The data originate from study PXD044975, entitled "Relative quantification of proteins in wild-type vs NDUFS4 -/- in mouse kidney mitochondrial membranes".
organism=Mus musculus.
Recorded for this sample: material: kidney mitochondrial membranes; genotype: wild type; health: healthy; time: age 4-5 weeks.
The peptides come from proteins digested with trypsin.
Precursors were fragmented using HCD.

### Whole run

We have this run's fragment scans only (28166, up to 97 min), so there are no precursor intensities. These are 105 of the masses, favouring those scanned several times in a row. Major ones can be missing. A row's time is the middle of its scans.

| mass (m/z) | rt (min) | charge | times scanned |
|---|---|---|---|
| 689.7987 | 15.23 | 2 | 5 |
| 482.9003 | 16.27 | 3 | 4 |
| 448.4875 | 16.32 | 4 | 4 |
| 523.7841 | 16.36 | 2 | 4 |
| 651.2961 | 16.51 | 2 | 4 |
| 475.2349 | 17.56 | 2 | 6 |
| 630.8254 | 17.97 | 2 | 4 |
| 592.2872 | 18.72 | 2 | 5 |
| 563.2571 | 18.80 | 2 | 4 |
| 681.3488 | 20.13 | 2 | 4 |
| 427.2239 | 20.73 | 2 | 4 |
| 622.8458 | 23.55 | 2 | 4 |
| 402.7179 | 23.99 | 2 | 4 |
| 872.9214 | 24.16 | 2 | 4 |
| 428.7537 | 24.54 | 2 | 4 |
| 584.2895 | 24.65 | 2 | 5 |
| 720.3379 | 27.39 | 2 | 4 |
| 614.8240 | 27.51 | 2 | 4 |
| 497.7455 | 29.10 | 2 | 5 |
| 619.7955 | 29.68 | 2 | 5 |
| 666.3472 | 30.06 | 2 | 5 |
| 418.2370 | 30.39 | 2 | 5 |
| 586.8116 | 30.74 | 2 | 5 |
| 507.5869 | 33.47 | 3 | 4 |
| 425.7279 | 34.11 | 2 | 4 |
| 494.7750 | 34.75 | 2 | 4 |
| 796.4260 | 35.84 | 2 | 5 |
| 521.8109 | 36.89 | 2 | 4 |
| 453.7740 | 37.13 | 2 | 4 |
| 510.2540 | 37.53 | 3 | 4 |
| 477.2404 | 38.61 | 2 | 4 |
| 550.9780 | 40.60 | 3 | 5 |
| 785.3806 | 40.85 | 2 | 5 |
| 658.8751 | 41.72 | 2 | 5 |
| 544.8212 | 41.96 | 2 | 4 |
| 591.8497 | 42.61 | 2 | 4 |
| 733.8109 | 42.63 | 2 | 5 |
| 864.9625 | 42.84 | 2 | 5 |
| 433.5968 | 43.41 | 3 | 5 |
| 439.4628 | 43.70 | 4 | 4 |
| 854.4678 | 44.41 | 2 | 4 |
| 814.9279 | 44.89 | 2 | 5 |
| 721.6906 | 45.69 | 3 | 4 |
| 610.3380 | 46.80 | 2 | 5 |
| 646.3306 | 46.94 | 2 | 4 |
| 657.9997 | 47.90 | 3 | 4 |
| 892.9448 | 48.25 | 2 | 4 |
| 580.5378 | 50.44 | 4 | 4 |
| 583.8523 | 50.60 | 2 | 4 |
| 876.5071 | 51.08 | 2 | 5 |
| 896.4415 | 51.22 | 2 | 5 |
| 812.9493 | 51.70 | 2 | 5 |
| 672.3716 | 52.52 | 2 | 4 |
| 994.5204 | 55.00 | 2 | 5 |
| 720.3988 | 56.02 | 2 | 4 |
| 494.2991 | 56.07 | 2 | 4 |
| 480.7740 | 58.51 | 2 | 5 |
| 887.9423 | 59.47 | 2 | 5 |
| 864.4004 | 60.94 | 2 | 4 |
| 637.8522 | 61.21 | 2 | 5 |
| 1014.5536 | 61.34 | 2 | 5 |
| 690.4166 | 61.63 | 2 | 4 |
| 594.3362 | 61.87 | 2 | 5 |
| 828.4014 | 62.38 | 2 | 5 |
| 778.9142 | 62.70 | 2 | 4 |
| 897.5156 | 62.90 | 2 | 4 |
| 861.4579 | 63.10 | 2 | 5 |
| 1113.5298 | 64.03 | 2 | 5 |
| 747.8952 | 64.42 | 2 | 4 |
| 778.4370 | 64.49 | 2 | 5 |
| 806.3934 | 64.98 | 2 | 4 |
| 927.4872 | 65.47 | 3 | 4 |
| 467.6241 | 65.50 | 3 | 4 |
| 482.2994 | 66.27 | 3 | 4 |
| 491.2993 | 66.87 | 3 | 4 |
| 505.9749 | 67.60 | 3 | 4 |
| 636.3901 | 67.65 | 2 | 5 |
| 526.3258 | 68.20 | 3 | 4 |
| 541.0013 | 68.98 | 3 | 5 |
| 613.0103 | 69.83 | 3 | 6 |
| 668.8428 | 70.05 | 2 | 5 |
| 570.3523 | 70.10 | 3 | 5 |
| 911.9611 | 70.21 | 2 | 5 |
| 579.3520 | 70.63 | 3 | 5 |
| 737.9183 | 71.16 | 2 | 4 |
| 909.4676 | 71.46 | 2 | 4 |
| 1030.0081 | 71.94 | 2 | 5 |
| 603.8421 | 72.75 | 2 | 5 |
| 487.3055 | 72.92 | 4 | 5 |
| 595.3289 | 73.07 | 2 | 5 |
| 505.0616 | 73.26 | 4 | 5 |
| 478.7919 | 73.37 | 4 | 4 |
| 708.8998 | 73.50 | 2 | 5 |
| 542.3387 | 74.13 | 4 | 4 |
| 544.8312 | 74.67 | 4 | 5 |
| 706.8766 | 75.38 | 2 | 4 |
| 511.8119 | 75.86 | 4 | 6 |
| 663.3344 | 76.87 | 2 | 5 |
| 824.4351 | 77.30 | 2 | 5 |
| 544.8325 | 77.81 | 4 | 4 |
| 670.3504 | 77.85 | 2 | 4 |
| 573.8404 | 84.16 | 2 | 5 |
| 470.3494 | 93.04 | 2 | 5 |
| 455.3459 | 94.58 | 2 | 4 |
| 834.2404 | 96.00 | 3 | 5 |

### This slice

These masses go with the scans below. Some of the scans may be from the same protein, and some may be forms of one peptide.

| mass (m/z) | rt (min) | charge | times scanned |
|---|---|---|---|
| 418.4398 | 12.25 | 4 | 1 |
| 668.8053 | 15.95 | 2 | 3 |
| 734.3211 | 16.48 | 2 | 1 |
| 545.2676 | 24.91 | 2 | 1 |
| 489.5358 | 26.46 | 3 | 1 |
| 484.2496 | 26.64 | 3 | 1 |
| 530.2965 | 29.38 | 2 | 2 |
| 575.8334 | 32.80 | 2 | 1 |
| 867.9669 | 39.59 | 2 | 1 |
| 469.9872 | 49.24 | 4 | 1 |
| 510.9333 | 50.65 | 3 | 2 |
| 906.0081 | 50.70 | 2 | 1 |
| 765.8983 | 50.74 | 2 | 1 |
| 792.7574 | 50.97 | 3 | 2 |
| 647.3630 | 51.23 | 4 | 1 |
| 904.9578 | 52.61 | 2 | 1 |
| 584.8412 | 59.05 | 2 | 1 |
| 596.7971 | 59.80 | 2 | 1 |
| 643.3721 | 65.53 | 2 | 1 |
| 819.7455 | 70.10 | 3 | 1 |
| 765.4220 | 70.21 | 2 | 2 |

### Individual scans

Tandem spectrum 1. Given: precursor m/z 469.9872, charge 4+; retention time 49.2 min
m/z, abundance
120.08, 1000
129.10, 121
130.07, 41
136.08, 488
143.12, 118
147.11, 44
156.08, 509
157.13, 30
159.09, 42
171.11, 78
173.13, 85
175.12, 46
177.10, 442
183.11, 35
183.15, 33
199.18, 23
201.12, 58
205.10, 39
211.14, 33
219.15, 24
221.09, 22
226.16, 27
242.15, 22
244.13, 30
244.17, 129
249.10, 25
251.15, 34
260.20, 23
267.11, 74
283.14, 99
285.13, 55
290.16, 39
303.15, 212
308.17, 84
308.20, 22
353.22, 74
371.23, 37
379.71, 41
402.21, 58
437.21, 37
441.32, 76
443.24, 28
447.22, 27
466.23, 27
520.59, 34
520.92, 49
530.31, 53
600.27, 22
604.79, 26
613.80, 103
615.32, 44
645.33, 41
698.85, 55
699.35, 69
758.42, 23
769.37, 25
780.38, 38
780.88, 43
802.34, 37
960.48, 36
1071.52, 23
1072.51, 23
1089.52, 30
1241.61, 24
Proposed peptides: {"LGFYGLHESDLDKVFH": "99%"}
Protein: 2-oxoglutarate dehydrogenase complex component E1 (Ogdh, Q60597)
Annotation:
ion	m/z
immonium F	120.08
immonium Y	136.08
a2	143.12
y1	156.08
b2	171.11
GF-CO internal	177.10
GF internal	205.10
YG internal	221.09
DK internal	244.13
HE-H2O internal	249.10
LH internal	251.15
HE internal	267.11
y2-H2O	285.13
y2	303.15
GLH internal	308.17
y6++	379.71
y3	402.21
GLHE internal	437.21
y11+++	447.22
y12+++	466.23
y13+++	520.59
y13+++ isotope	520.92
y4	530.31
y10-H2O++	604.79
y10++	613.80
y5	645.33
y12++	698.85
y6	758.42
y13++	780.38
y13++ isotope	780.88
y8	960.48
y9-H2O	1071.52
y9-NH3	1072.51
y9	1089.52

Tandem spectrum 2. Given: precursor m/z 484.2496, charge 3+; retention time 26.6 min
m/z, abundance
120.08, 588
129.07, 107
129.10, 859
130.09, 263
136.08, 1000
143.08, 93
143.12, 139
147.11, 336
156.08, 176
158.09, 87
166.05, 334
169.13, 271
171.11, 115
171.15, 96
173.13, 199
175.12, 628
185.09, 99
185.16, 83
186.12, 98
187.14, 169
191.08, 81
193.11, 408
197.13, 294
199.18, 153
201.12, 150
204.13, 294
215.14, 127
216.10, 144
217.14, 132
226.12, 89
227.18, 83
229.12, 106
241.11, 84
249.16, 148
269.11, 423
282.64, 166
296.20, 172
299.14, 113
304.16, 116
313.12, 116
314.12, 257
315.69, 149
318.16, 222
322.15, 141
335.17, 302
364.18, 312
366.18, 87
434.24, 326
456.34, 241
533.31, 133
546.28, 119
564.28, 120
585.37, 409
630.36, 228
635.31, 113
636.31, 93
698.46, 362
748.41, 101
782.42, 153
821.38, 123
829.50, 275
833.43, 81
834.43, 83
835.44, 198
Proposed peptides: {"PSHLEAADPVVMGK": "99%"}
Protein: 2-oxoglutarate dehydrogenase complex component E1 (Ogdh, Q60597)
Annotation:
ion	m/z
y1-H2O	129.10
y1-NH3	130.09
y1	147.11
b2	185.09
y2-H2O	186.12
y2	204.13
b5++	282.64
PVV internal	296.20
y6++	315.69
b6++	318.16
b3	322.15
y3	335.17
y4	434.24
y5	533.31
b5	564.28
y6	630.36
b6	635.31
b8	821.38

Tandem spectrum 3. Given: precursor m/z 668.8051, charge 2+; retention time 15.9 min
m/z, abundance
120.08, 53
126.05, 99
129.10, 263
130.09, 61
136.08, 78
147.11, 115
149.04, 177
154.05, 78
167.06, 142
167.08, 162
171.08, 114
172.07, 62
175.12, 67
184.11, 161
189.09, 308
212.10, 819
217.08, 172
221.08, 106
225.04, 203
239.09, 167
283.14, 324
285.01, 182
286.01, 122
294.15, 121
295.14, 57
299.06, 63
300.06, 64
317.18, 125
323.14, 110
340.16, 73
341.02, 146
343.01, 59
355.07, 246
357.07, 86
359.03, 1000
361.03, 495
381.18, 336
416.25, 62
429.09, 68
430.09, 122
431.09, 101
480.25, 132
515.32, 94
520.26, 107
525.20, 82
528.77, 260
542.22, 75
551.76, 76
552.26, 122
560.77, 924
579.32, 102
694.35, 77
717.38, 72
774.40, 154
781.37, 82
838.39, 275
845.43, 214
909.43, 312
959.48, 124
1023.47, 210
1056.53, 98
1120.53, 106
Proposed peptides: {"SEPNAGSDVVSM(ox)K": "99%"}
Protein: Isovaleryl-CoA dehydrogenase, mitochondrial (Ivd, Q9JHI5)
Annotation:
ion	m/z
y1-H2O	129.10
y1-NH3	130.09
y1	147.11
a2	189.09
b2	217.08
PNA internal	283.14
y2	294.15
y3-CH4SO	317.18
PNAG internal	340.16
y3	381.18
y4-CH4SO	416.25
y4	480.25
y5-CH4SO	515.32
y11-CH4SO++	528.77
PNAGSD internal	542.22
y11-H2O++	551.76
y11-NH3++	552.26
y11++	560.77
y5	579.32
y6	694.35
y7-CH4SO	717.38
y8-CH4SO	774.40
y7	781.37
y8	838.39
y9-CH4SO	845.43
y9	909.43
y10-CH4SO	959.48
y10	1023.47
y11-CH4SO	1056.53
y11	1120.53

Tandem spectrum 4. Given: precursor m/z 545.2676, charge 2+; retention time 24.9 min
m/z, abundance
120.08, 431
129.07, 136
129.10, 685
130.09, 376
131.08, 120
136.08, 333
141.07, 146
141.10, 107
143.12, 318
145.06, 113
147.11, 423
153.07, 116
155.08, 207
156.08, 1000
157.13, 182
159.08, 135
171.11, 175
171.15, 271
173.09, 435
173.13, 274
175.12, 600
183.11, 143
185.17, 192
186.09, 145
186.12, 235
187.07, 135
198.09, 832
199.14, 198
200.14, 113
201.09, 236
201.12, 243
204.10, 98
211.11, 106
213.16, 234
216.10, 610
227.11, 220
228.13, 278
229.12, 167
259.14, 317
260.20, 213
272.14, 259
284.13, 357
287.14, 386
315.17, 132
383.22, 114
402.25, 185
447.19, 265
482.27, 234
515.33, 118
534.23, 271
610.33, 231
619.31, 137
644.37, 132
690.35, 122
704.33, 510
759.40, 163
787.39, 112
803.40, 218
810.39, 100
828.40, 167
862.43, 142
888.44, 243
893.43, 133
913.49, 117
Proposed peptides: {"ASGAVGLSYGAH": "99%"}
Protein: Isovaleryl-CoA dehydrogenase, mitochondrial (Ivd, Q9JHI5)
Annotation:
ion	m/z
a2	131.08
immonium Y	136.08
b2-H2O	141.07
y1	156.08
b2	159.08
b3-H2O	198.09
b3	216.10
y2	227.11
GAV internal	228.13
a4	259.14
y3	284.13
b4	287.14
SGAV internal	315.17
y4	447.19
y5	534.23
y7	704.33
y8	803.40

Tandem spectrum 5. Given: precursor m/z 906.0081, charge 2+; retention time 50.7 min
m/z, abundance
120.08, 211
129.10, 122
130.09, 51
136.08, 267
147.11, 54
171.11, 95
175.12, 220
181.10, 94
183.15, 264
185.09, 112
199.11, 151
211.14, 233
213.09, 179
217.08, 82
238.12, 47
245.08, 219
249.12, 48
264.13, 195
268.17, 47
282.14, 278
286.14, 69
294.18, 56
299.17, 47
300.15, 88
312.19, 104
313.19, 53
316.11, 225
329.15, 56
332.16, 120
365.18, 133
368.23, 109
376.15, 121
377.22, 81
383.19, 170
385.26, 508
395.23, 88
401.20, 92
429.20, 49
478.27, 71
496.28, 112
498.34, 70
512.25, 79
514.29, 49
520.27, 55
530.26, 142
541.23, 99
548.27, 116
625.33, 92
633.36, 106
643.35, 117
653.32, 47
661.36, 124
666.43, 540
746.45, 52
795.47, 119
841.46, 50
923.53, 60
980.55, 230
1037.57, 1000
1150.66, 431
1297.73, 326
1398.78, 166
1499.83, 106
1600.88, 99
Proposed peptides: {"LPTTTFIGGQEPALPLR": "99%"}
Protein: 2-oxoglutarate dehydrogenase complex component E1 (Ogdh, Q60597)
Annotation:
ion	m/z
immonium F	120.08
IG internal	171.11
y1	175.12
PT-H2O internal	181.10
a2	183.15
PT internal	199.11
b2	211.14
TF internal	249.12
PTT-H2O internal	282.14
b3-H2O	294.18
PTT internal	300.15
b3	312.19
y3-NH3	368.23
y3	385.26
b4-H2O	395.23
PTTT internal	401.20
b5-H2O	496.28
y4	498.34
b5	514.29
PTTTF internal	548.27
a6	633.36
b6-H2O	643.35
b6	661.36
y6	666.43
y7	795.47
y8	923.53
y9	980.55
y10	1037.57
y11	1150.66
y12	1297.73
y13	1398.78
y14	1499.83
y15	1600.88

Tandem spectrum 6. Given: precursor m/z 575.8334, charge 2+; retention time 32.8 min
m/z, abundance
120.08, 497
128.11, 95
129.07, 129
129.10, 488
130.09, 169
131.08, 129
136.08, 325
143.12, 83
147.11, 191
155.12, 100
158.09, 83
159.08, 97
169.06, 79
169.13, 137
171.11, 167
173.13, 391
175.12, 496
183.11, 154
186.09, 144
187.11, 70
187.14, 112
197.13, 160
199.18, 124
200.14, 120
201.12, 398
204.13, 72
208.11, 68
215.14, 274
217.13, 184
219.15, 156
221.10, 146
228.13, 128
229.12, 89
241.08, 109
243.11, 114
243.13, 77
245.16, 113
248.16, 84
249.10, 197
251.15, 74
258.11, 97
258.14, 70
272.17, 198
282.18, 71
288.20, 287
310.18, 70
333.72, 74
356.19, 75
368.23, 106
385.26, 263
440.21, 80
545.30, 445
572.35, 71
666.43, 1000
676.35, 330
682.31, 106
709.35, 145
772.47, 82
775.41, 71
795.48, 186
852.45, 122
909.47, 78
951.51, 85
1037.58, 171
Relative to scan 5, the neutral mass is about 660.35 Da lighter. Recurring here: that scan's y1, y3, y6, y7 and y10.
Proposed peptides: {"IGGQEPALPLR": "99%"}
Protein: 2-oxoglutarate dehydrogenase complex component E1 (Ogdh, Q60597)
Annotation:
ion	m/z
a2	143.12
y1-NH3	158.09
b2	171.11
y1	175.12
a3	200.14
b3	228.13
GGQ internal	243.11
PAL internal	282.18
y2	288.20
y6++	333.72
b4	356.19
y3-NH3	368.23
y3	385.26
y6	666.43
y7	795.48
y10	1037.58

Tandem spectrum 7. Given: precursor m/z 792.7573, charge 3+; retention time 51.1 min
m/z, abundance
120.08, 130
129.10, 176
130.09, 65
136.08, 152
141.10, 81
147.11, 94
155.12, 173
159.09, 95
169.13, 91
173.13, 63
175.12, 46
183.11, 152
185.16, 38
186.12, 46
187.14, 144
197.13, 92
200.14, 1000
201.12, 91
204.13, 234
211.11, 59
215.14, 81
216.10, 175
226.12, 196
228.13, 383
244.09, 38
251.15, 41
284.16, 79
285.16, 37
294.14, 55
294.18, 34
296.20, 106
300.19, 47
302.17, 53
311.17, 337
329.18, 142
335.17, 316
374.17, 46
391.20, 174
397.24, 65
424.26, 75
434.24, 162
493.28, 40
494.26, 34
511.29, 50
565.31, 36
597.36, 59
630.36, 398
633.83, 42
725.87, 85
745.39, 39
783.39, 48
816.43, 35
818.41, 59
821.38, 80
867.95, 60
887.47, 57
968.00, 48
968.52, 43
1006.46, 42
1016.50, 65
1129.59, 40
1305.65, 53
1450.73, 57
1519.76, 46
Compared with scan 2, the neutral mass is about 925.52 Da heavier. The peaks in common include scan 2's y1, y2, y3, y4 and y6.
Proposed peptides: {"NITLSLVANPSHLEAADPVVMGK": "99%"}
Protein: 2-oxoglutarate dehydrogenase complex component E1 (Ogdh, Q60597)
Annotation:
ion	m/z
y1-H2O	129.10
y1-NH3	130.09
y1	147.11
PV-CO internal	169.13
LS-CO internal	173.13
LS-H2O internal	183.11
y2-H2O	186.12
IT-CO internal	187.14
PV internal	197.13
a2	200.14
LS internal	201.12
y2	204.13
b2-NH3	211.11
IT internal	215.14
b2	228.13
HL internal	251.15
TLS-H2O internal	284.16
VAN internal	285.16
PVV internal	296.20
SLV internal	300.19
TLS internal	302.17
b3-H2O	311.17
b3	329.18
y3	335.17
b4-H2O	424.26
y4	434.24
b5-H2O	511.29
y6	630.36
y12++	633.83
y14++	725.87
y7	745.39
y8	816.43
y16++	818.41
y17++	867.95
y19++	968.00
y10	1016.50
y11	1129.59
y14	1450.73

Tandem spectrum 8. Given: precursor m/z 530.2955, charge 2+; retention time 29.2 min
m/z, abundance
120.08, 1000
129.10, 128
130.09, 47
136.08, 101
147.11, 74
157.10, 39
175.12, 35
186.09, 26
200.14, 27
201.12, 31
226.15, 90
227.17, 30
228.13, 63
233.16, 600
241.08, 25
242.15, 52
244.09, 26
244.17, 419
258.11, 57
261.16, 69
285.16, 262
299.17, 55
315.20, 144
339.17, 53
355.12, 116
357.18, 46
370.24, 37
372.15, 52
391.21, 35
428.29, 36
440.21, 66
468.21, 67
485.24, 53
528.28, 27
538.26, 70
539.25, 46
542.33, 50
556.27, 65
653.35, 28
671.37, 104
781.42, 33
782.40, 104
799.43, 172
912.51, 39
Proposed peptides: {"FLQENLAPK": "99%"}
Protein: Isovaleryl-CoA dehydrogenase, mitochondrial (Ivd, Q9JHI5)
Annotation:
ion	m/z
immonium F	120.08
y1-H2O	129.10
y1-NH3	130.09
y1	147.11
NL-CO internal	200.14
y2-H2O	226.15
NL internal	228.13
a2	233.16
LQ internal	242.15
EN internal	244.09
y2	244.17
QE internal	258.11
b2	261.16
NLA internal	299.17
y3	315.20
ENL-H2O internal	339.17
ENL internal	357.18
QEN internal	372.15
y7-H2O++	391.21
y4	428.29
LQEN internal	485.24
y5	542.33
y6-H2O	653.35
y6	671.37
y7-H2O	781.42
y7-NH3	782.40
y7	799.43
y8	912.51

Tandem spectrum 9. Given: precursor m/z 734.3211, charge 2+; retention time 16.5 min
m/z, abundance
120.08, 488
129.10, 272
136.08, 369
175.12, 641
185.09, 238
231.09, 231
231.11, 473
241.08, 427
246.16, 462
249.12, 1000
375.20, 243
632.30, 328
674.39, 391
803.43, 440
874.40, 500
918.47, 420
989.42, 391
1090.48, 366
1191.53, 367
Proposed peptides: {"EFTTDNQQEEAR": "99%"}
Protein: 4-aminobutyrate aminotransferase, mitochondrial (Abat, P61922)
Annotation:
ion	m/z
immonium F	120.08
y1	175.12
y2	246.16
a2	249.12
y3	375.20
y5	632.30
y7	874.40
y8	989.42
y9	1090.48
y10	1191.53

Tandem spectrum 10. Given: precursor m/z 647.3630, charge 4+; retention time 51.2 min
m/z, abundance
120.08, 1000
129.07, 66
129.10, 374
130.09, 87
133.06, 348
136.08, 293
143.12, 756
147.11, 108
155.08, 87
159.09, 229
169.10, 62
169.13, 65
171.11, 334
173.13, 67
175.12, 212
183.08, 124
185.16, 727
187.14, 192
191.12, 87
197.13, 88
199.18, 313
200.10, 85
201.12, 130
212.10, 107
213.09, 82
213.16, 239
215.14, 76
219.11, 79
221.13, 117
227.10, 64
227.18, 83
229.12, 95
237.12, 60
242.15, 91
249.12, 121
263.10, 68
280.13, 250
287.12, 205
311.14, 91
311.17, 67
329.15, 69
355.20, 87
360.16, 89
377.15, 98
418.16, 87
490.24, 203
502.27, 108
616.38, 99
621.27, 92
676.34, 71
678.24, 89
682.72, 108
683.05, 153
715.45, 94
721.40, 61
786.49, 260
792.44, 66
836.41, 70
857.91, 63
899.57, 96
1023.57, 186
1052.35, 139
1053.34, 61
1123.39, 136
Proposed peptides: {"LVEAQPNVDKLVEDHLAVQSLIR": "90%"}
Protein: 2-oxoglutarate dehydrogenase complex component E1 (Ogdh, Q60597)
Annotation:
ion	m/z
y1	175.12
a2	185.16
b2	213.16
y5	616.38
y18+++	682.72
y18+++ isotope	683.05
y6	715.45
y7	786.49
y8	899.57
y18++	1023.57

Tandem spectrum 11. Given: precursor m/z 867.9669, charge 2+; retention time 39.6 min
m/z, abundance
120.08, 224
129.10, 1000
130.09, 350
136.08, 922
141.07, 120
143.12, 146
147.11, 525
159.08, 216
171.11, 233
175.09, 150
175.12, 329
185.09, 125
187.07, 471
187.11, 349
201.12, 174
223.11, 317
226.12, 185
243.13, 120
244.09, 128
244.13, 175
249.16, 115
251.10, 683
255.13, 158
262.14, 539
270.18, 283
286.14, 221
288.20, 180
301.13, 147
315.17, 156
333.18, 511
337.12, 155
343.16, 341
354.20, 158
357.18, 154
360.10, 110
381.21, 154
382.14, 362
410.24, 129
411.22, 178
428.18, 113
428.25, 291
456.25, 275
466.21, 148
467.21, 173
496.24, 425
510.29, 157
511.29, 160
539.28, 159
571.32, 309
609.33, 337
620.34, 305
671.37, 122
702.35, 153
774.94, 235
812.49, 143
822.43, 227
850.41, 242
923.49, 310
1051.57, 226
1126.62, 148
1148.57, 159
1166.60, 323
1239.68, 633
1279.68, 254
Proposed peptides: {"GEVGLLDKTGGVLYADK": "99%"}
Protein: Peroxisomal sarcosine oxidase (Pipox, Q9D826)
Annotation:
ion	m/z
y1-H2O	129.10
y1-NH3	130.09
immonium Y	136.08
GL-CO internal	143.12
y1	147.11
a2	159.08
GL internal	171.11
b2	187.07
y2-H2O	244.13
y2	262.14
VGL internal	270.18
b3	286.14
y3-H2O	315.17
y3	333.18
b4	343.16
a5	428.25
b5	456.25
y4	496.24
y5	609.33
y15++	774.94
y8	822.43
y9	923.49
y10	1051.57
b12	1126.62
y11	1166.60
b13	1239.68
y12	1279.68

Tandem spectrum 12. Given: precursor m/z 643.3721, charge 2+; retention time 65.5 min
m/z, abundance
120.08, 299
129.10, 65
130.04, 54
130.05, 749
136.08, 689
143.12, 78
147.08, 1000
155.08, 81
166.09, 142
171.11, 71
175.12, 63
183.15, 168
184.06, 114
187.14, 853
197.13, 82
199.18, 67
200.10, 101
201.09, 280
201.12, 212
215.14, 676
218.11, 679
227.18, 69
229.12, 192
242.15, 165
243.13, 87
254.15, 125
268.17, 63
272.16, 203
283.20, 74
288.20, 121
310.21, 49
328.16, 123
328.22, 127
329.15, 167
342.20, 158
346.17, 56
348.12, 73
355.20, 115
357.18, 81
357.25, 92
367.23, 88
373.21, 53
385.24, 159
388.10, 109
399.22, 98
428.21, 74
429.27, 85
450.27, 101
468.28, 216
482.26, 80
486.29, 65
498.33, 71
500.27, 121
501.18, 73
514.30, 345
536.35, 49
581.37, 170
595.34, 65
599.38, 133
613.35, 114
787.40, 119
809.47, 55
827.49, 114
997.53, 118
Proposed peptides: {"TLLTGLLDLQAQ": "99%"}
Protein: 4-aminobutyrate aminotransferase, mitochondrial (Abat, P61922)
Annotation:
ion	m/z
y1-NH3	130.05
GL-CO internal	143.12
y1	147.08
GL internal	171.11
a2	187.14
b2-H2O	197.13
LL-CO internal	199.18
y2-H2O	200.10
y2-NH3	201.09
LD-CO internal	201.12
b2	215.14
y2	218.11
LL internal	227.18
LD internal	229.12
LQ internal	242.15
LTG-H2O internal	254.15
LTG internal	272.16
b3-H2O	310.21
y3-H2O	328.16
b3	328.22
y3-NH3	329.15
LLD internal	342.20
y3	346.17
DLQ internal	357.18
LLTG internal	385.24
GLLD internal	399.22
DLQA internal	428.21
b4	429.27
b5-H2O	468.28
b5	486.29
b6-H2O	581.37
b6	599.38
b8	827.49

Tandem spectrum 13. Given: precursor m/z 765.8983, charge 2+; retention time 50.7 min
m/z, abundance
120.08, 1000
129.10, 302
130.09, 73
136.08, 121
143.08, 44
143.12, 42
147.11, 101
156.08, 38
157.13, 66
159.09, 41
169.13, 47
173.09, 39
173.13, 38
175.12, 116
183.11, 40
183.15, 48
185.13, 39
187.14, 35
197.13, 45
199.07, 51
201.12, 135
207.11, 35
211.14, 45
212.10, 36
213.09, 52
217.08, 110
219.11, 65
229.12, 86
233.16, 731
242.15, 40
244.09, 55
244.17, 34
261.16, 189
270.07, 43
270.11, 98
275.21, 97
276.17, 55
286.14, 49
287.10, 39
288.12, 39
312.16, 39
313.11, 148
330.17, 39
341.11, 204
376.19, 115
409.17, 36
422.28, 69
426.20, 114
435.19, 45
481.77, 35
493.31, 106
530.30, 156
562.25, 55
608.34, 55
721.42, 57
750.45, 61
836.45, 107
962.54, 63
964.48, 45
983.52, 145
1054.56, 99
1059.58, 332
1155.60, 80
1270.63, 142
Proposed peptides: {"FLDTAFDLDAFKK": "99%"}
Protein: 2-oxoglutarate dehydrogenase complex component E1 (Ogdh, Q60597)
Annotation:
ion	m/z
immonium F	120.08
y1-H2O	129.10
y1-NH3	130.09
y1	147.11
TA internal	173.09
DT-H2O internal	199.07
LD-CO internal	201.12
DT internal	217.08
AF internal	219.11
LD internal	229.12
a2	233.16
b2	261.16
DTA-H2O internal	270.11
y2	275.21
FK internal	276.17
DTA internal	288.12
LDT-H2O internal	312.16
LDT internal	330.17
b3	376.19
y3	422.28
DTAF internal	435.19
y4	493.31
y5	608.34
y6	721.42
y7	836.45
y8	983.52
y9	1054.56
y10	1155.60
y11	1270.63

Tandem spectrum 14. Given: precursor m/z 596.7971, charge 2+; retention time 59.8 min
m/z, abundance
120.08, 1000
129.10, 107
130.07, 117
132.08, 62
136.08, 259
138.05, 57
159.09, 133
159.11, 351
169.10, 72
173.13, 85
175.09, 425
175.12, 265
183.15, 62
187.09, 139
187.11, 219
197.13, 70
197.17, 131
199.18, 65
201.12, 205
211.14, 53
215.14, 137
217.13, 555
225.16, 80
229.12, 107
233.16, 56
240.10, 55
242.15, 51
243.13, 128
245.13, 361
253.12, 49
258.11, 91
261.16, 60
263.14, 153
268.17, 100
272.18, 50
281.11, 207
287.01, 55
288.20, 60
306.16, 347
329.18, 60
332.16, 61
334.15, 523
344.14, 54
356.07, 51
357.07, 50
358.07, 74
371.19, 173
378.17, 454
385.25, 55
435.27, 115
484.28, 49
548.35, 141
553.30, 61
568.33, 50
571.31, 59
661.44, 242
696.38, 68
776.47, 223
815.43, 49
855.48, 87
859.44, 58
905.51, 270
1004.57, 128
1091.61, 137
Proposed peptides: {"IEQLSPFPFD": "45%", "LEQISPFPFD": "45%"}
Protein: 2-oxoglutarate dehydrogenase complex component E1 (Ogdh, Q60597)
Annotation (top candidate):
ion	m/z
immonium F	120.08
a2	215.14
b2	243.13
y2	281.11
QLS internal	329.18
SPF internal	332.16
b3	371.19
y3	378.17
b4	484.28
b5-H2O	553.30
b5	571.31
b7	815.43

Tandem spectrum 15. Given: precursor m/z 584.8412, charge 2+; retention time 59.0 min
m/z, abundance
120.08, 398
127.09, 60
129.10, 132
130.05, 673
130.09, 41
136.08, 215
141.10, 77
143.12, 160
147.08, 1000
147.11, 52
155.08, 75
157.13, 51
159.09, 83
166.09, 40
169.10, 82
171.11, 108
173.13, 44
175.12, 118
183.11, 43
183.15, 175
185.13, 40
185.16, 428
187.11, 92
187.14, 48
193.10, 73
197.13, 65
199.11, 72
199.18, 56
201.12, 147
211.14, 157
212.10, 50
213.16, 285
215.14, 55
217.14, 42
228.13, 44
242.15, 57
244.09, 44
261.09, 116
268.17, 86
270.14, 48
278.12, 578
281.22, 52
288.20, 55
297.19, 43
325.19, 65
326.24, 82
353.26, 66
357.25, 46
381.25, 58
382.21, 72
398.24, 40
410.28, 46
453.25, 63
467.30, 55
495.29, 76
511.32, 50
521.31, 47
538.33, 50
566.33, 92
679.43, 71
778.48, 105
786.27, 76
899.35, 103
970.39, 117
Proposed peptides: {"LVLAGGPLGIMQ": "99%"}
Protein: Isovaleryl-CoA dehydrogenase, mitochondrial (Ivd, Q9JHI5)
Annotation:
ion	m/z
GP-CO internal	127.09
y1-NH3	130.05
LG-CO internal	143.12
y1	147.08
GP internal	155.08
LA-CO internal	157.13
LG internal	171.11
PL-CO internal	183.15
LA internal	185.13
a2	185.16
PL internal	211.14
GGP internal	212.10
b2	213.16
LAG internal	242.15
y2-NH3	261.09
GPL internal	268.17
y2	278.12
GGPL internal	325.19
b3	326.24
PLGI internal	381.25
b6	511.32
b9	778.48

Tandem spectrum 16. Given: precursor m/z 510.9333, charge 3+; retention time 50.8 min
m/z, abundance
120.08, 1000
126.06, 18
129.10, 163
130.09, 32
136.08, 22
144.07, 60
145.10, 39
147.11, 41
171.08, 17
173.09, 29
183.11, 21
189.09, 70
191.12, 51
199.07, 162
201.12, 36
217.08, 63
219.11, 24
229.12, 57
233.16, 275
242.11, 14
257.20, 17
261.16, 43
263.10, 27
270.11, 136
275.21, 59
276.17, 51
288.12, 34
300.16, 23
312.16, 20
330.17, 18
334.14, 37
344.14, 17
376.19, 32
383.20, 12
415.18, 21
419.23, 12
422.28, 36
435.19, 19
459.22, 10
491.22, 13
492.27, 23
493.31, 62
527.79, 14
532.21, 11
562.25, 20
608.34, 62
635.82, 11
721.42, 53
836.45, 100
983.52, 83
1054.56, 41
Same neutral mass as scan 13, at another charge and at about the same time. Shared peaks include scan 13's y2, y3, y4, y5, y6, y7, y8 and y9.
Proposed peptides: {"FLDTAFDLDAFKK": "99%"}
Protein: 2-oxoglutarate dehydrogenase complex component E1 (Ogdh, Q60597)
Annotation:
ion	m/z
immonium F	120.08
y1-H2O	129.10
y1-NH3	130.09
TA-CO internal	145.10
y1	147.11
TA internal	173.09
DT-CO internal	189.09
AF-CO internal	191.12
DT-H2O internal	199.07
LD-CO internal	201.12
DT internal	217.08
AF internal	219.11
LD internal	229.12
a2	233.16
y2-H2O	257.20
b2	261.16
FD internal	263.10
DTA-H2O internal	270.11
y2	275.21
FK internal	276.17
DTA internal	288.12
LDA internal	300.16
LDT-H2O internal	312.16
LDT internal	330.17
AFD internal	334.14
DLD internal	344.14
b3	376.19
DLDA internal	415.18
y3	422.28
DTAF internal	435.19
b4-H2O	459.22
FDLD internal	491.22
y8++	492.27
y4	493.31
y9++	527.79
y5	608.34
y11++	635.82
y6	721.42
y7	836.45
y8	983.52
y9	1054.56

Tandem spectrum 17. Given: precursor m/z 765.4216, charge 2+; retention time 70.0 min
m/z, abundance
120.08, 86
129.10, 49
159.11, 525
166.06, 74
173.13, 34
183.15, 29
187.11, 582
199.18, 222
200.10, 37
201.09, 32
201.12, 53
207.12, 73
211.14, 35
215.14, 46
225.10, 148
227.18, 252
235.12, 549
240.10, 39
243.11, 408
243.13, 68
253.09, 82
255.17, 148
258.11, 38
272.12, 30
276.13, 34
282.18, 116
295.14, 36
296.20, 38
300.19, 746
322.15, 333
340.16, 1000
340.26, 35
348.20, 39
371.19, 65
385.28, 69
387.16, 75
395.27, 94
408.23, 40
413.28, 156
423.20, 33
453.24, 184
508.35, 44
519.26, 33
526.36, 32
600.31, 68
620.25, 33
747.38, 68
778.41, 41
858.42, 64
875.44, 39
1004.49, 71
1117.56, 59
Proposed peptides: {"SVLLLEQFFLPHS": "99%"}
Protein: Peroxisomal sarcosine oxidase (Pipox, Q9D826)
Annotation:
ion	m/z
immonium F	120.08
a2	159.11
LP-CO internal	183.15
b2	187.11
LL-CO internal	199.18
PH-CO internal	207.12
LP internal	211.14
LE-CO internal	215.14
y2-H2O	225.10
LL internal	227.18
PH internal	235.12
EQ-H2O internal	240.10
y2	243.11
LE internal	243.13
EQ internal	258.11
QF internal	276.13
b3-H2O	282.18
FF internal	295.14
b3	300.19
y3-H2O	322.15
y3	340.16
LLL internal	340.26
LPH internal	348.20
LEQ internal	371.19
a4	385.28
b4-H2O	395.27
FFL internal	408.23
b4	413.28
QFF internal	423.20
y4	453.24
b5-H2O	508.35
b5	526.36
y5	600.31
y6	747.38
y7-NH3	858.42
y7	875.44
y8	1004.49
y9	1117.56

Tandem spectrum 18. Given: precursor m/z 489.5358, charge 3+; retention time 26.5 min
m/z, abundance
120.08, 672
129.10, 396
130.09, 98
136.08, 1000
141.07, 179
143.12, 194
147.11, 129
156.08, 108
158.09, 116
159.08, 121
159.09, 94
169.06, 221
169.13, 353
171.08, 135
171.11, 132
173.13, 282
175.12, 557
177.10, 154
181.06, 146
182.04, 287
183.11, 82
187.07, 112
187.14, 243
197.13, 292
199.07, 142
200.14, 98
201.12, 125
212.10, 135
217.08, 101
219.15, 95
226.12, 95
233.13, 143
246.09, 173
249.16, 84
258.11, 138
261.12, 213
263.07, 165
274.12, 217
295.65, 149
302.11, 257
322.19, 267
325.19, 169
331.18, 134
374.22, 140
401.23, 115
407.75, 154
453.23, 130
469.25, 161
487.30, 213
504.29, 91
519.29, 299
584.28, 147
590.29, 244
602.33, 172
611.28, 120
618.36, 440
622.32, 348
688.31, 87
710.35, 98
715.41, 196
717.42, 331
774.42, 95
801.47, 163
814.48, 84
Proposed peptides: {"EGGDNHASDDFFR": "80%"}
Protein: 4-aminobutyrate aminotransferase, mitochondrial (Abat, P61922), if the peptide is right
Annotation:
ion	m/z
immonium F	120.08
y1-NH3	158.09
a2	159.08
b2-H2O	169.06
y1	175.12
b2	187.07
y2	322.19
y3	469.25
y4	584.28

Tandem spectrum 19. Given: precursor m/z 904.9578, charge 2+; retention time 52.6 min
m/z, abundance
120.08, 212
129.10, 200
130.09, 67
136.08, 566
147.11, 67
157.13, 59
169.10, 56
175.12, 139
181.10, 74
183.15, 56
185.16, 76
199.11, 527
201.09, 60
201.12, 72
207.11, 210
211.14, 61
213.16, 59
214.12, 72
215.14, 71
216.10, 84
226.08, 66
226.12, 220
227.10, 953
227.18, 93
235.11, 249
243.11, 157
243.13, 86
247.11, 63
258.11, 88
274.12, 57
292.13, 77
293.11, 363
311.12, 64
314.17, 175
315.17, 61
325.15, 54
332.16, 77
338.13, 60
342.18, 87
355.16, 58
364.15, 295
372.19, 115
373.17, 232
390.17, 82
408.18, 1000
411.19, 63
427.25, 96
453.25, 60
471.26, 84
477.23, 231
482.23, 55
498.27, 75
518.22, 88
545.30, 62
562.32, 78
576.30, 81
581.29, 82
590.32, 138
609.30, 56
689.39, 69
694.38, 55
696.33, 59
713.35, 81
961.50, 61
Proposed peptides: {"YAELLVSQGVVNQPEY": "99%"}
Protein: 2-oxoglutarate dehydrogenase complex component E1 (Ogdh, Q60597)
Annotation:
ion	m/z
immonium Y	136.08
a2	207.11
b2	235.11
y2-H2O	293.11
y2	311.12
AEL internal	314.17
VNQ internal	342.18
QPE internal	355.16
b3	364.15
VSQG internal	372.19
y3-H2O	390.17
y3	408.18
AELL internal	427.25
b4	477.23
y4-H2O	518.22
a5	562.32
b5	590.32
b6	689.39
b9	961.50

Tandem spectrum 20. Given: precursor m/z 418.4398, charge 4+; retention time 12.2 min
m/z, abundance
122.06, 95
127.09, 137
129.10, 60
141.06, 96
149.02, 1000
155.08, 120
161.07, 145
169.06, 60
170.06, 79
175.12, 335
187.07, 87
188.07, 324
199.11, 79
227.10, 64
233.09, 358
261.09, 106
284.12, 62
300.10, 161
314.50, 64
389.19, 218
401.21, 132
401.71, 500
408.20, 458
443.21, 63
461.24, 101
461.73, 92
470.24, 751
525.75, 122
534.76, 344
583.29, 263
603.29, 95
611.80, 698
Proposed peptides: {"MEGMGPEHSSARPER": "99%"}
Protein: 2-oxoglutarate dehydrogenase complex component E1 (Ogdh, Q60597)
Annotation:
ion	m/z
GP-CO internal	127.09
GP internal	155.08
EG-H2O internal	169.06
y1	175.12
EG internal	187.07
PE-CO internal	199.11
PE internal	227.10
a2	233.09
b2	261.09
GPE internal	284.12
b3-H2O	300.10
y10+++	389.19
y3	401.21
y7++	401.71
y11+++	408.20
y8-H2O++	461.24
y8-NH3++	461.73
y8++	470.24
y9-H2O++	525.75
y9++	534.76
y10++	583.29
y11-NH3++	603.29
y11++	611.80

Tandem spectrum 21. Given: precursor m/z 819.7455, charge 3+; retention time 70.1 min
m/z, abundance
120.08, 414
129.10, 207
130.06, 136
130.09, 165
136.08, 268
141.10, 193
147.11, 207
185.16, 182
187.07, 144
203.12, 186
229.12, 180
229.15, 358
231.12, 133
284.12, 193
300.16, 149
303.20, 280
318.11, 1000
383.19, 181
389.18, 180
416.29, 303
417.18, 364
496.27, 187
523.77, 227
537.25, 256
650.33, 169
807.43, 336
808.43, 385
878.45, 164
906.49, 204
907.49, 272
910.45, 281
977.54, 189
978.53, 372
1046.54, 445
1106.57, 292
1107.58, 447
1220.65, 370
Proposed peptides: {"DPLGILDADLDSSVPADIISSTDK": "90%"}
Protein: 2-oxoglutarate dehydrogenase complex component E1 (Ogdh, Q60597)
Annotation:
ion	m/z
y1-H2O	129.10
y1-NH3	130.09
y1	147.11
PAD internal	284.12
LDA internal	300.16
b4	383.19
b5	496.27
y10++	523.77
y5	537.25
y6	650.33
y8	878.45
b9	910.45
y10	1046.54

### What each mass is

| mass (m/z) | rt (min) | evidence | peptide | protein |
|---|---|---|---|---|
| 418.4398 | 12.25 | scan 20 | MEGMGPEHSSARPER | Ogdh |
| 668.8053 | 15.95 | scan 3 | SEPNAGSDVVSM(ox)K | Ivd |
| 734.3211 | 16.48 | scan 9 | EFTTDNQQEEAR | Abat |
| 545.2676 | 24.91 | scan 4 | ASGAVGLSYGAH | Ivd |
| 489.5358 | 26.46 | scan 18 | EGGDNHASDDFFR (uncertain) | Abat, if the peptide is right |
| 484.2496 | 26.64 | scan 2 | PSHLEAADPVVMGK | Ogdh |
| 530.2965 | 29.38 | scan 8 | FLQENLAPK | Ivd |
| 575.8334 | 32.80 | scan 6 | IGGQEPALPLR | Ogdh |
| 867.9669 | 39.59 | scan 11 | GEVGLLDKTGGVLYADK | Pipox |
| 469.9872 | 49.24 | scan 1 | LGFYGLHESDLDKVFH | Ogdh |
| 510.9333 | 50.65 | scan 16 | FLDTAFDLDAFKK | Ogdh |
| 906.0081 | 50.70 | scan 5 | LPTTTFIGGQEPALPLR | Ogdh |
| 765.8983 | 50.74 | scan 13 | FLDTAFDLDAFKK | Ogdh |
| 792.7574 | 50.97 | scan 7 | NITLSLVANPSHLEAADPVVMGK | Ogdh |
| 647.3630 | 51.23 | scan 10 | LVEAQPNVDKLVEDHLAVQSLIR | Ogdh |
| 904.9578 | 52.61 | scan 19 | YAELLVSQGVVNQPEY | Ogdh |
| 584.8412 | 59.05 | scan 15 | LVLAGGPLGIMQ | Ivd |
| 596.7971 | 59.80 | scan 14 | IEQLSPFPFD (I or L uncertain) | Ogdh |
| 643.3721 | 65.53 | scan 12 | TLLTGLLDLQAQ | Abat |
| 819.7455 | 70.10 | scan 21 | DPLGILDADLDSSVPADIISSTDK | Ogdh |
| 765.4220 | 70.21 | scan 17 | SVLLLEQFFLPHS | Pipox |

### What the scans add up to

- Scans 1, 2, 5, 6, 7, 10, 13, 14, 16, 19, 20 and 21: 11 peptides of 2-oxoglutarate dehydrogenase complex component E1 (Ogdh, Q60597). These scans cover residues 113-135, 148-204, 365-387, 540-555, 783-797, 930-939 and 1009-1021 of its 1023 residues.
- Scans 3, 4, 8 and 15: 4 peptides of Isovaleryl-CoA dehydrogenase, mitochondrial (Ivd, Q9JHI5). These scans cover residues 57-65, 119-130, 166-178 and 286-297 of its 424 residues.
- Scans 9 and 12: 2 peptides of 4-aminobutyrate aminotransferase, mitochondrial (Abat, P61922). These scans cover residues 257-268 and 414-425 of its 500 residues. Scan 18 may belong here too.
- Scans 11 and 17: 2 peptides of Peroxisomal sarcosine oxidase (Pipox, Q9D826). These scans cover residues 32-44 and 137-153 of its 390 residues.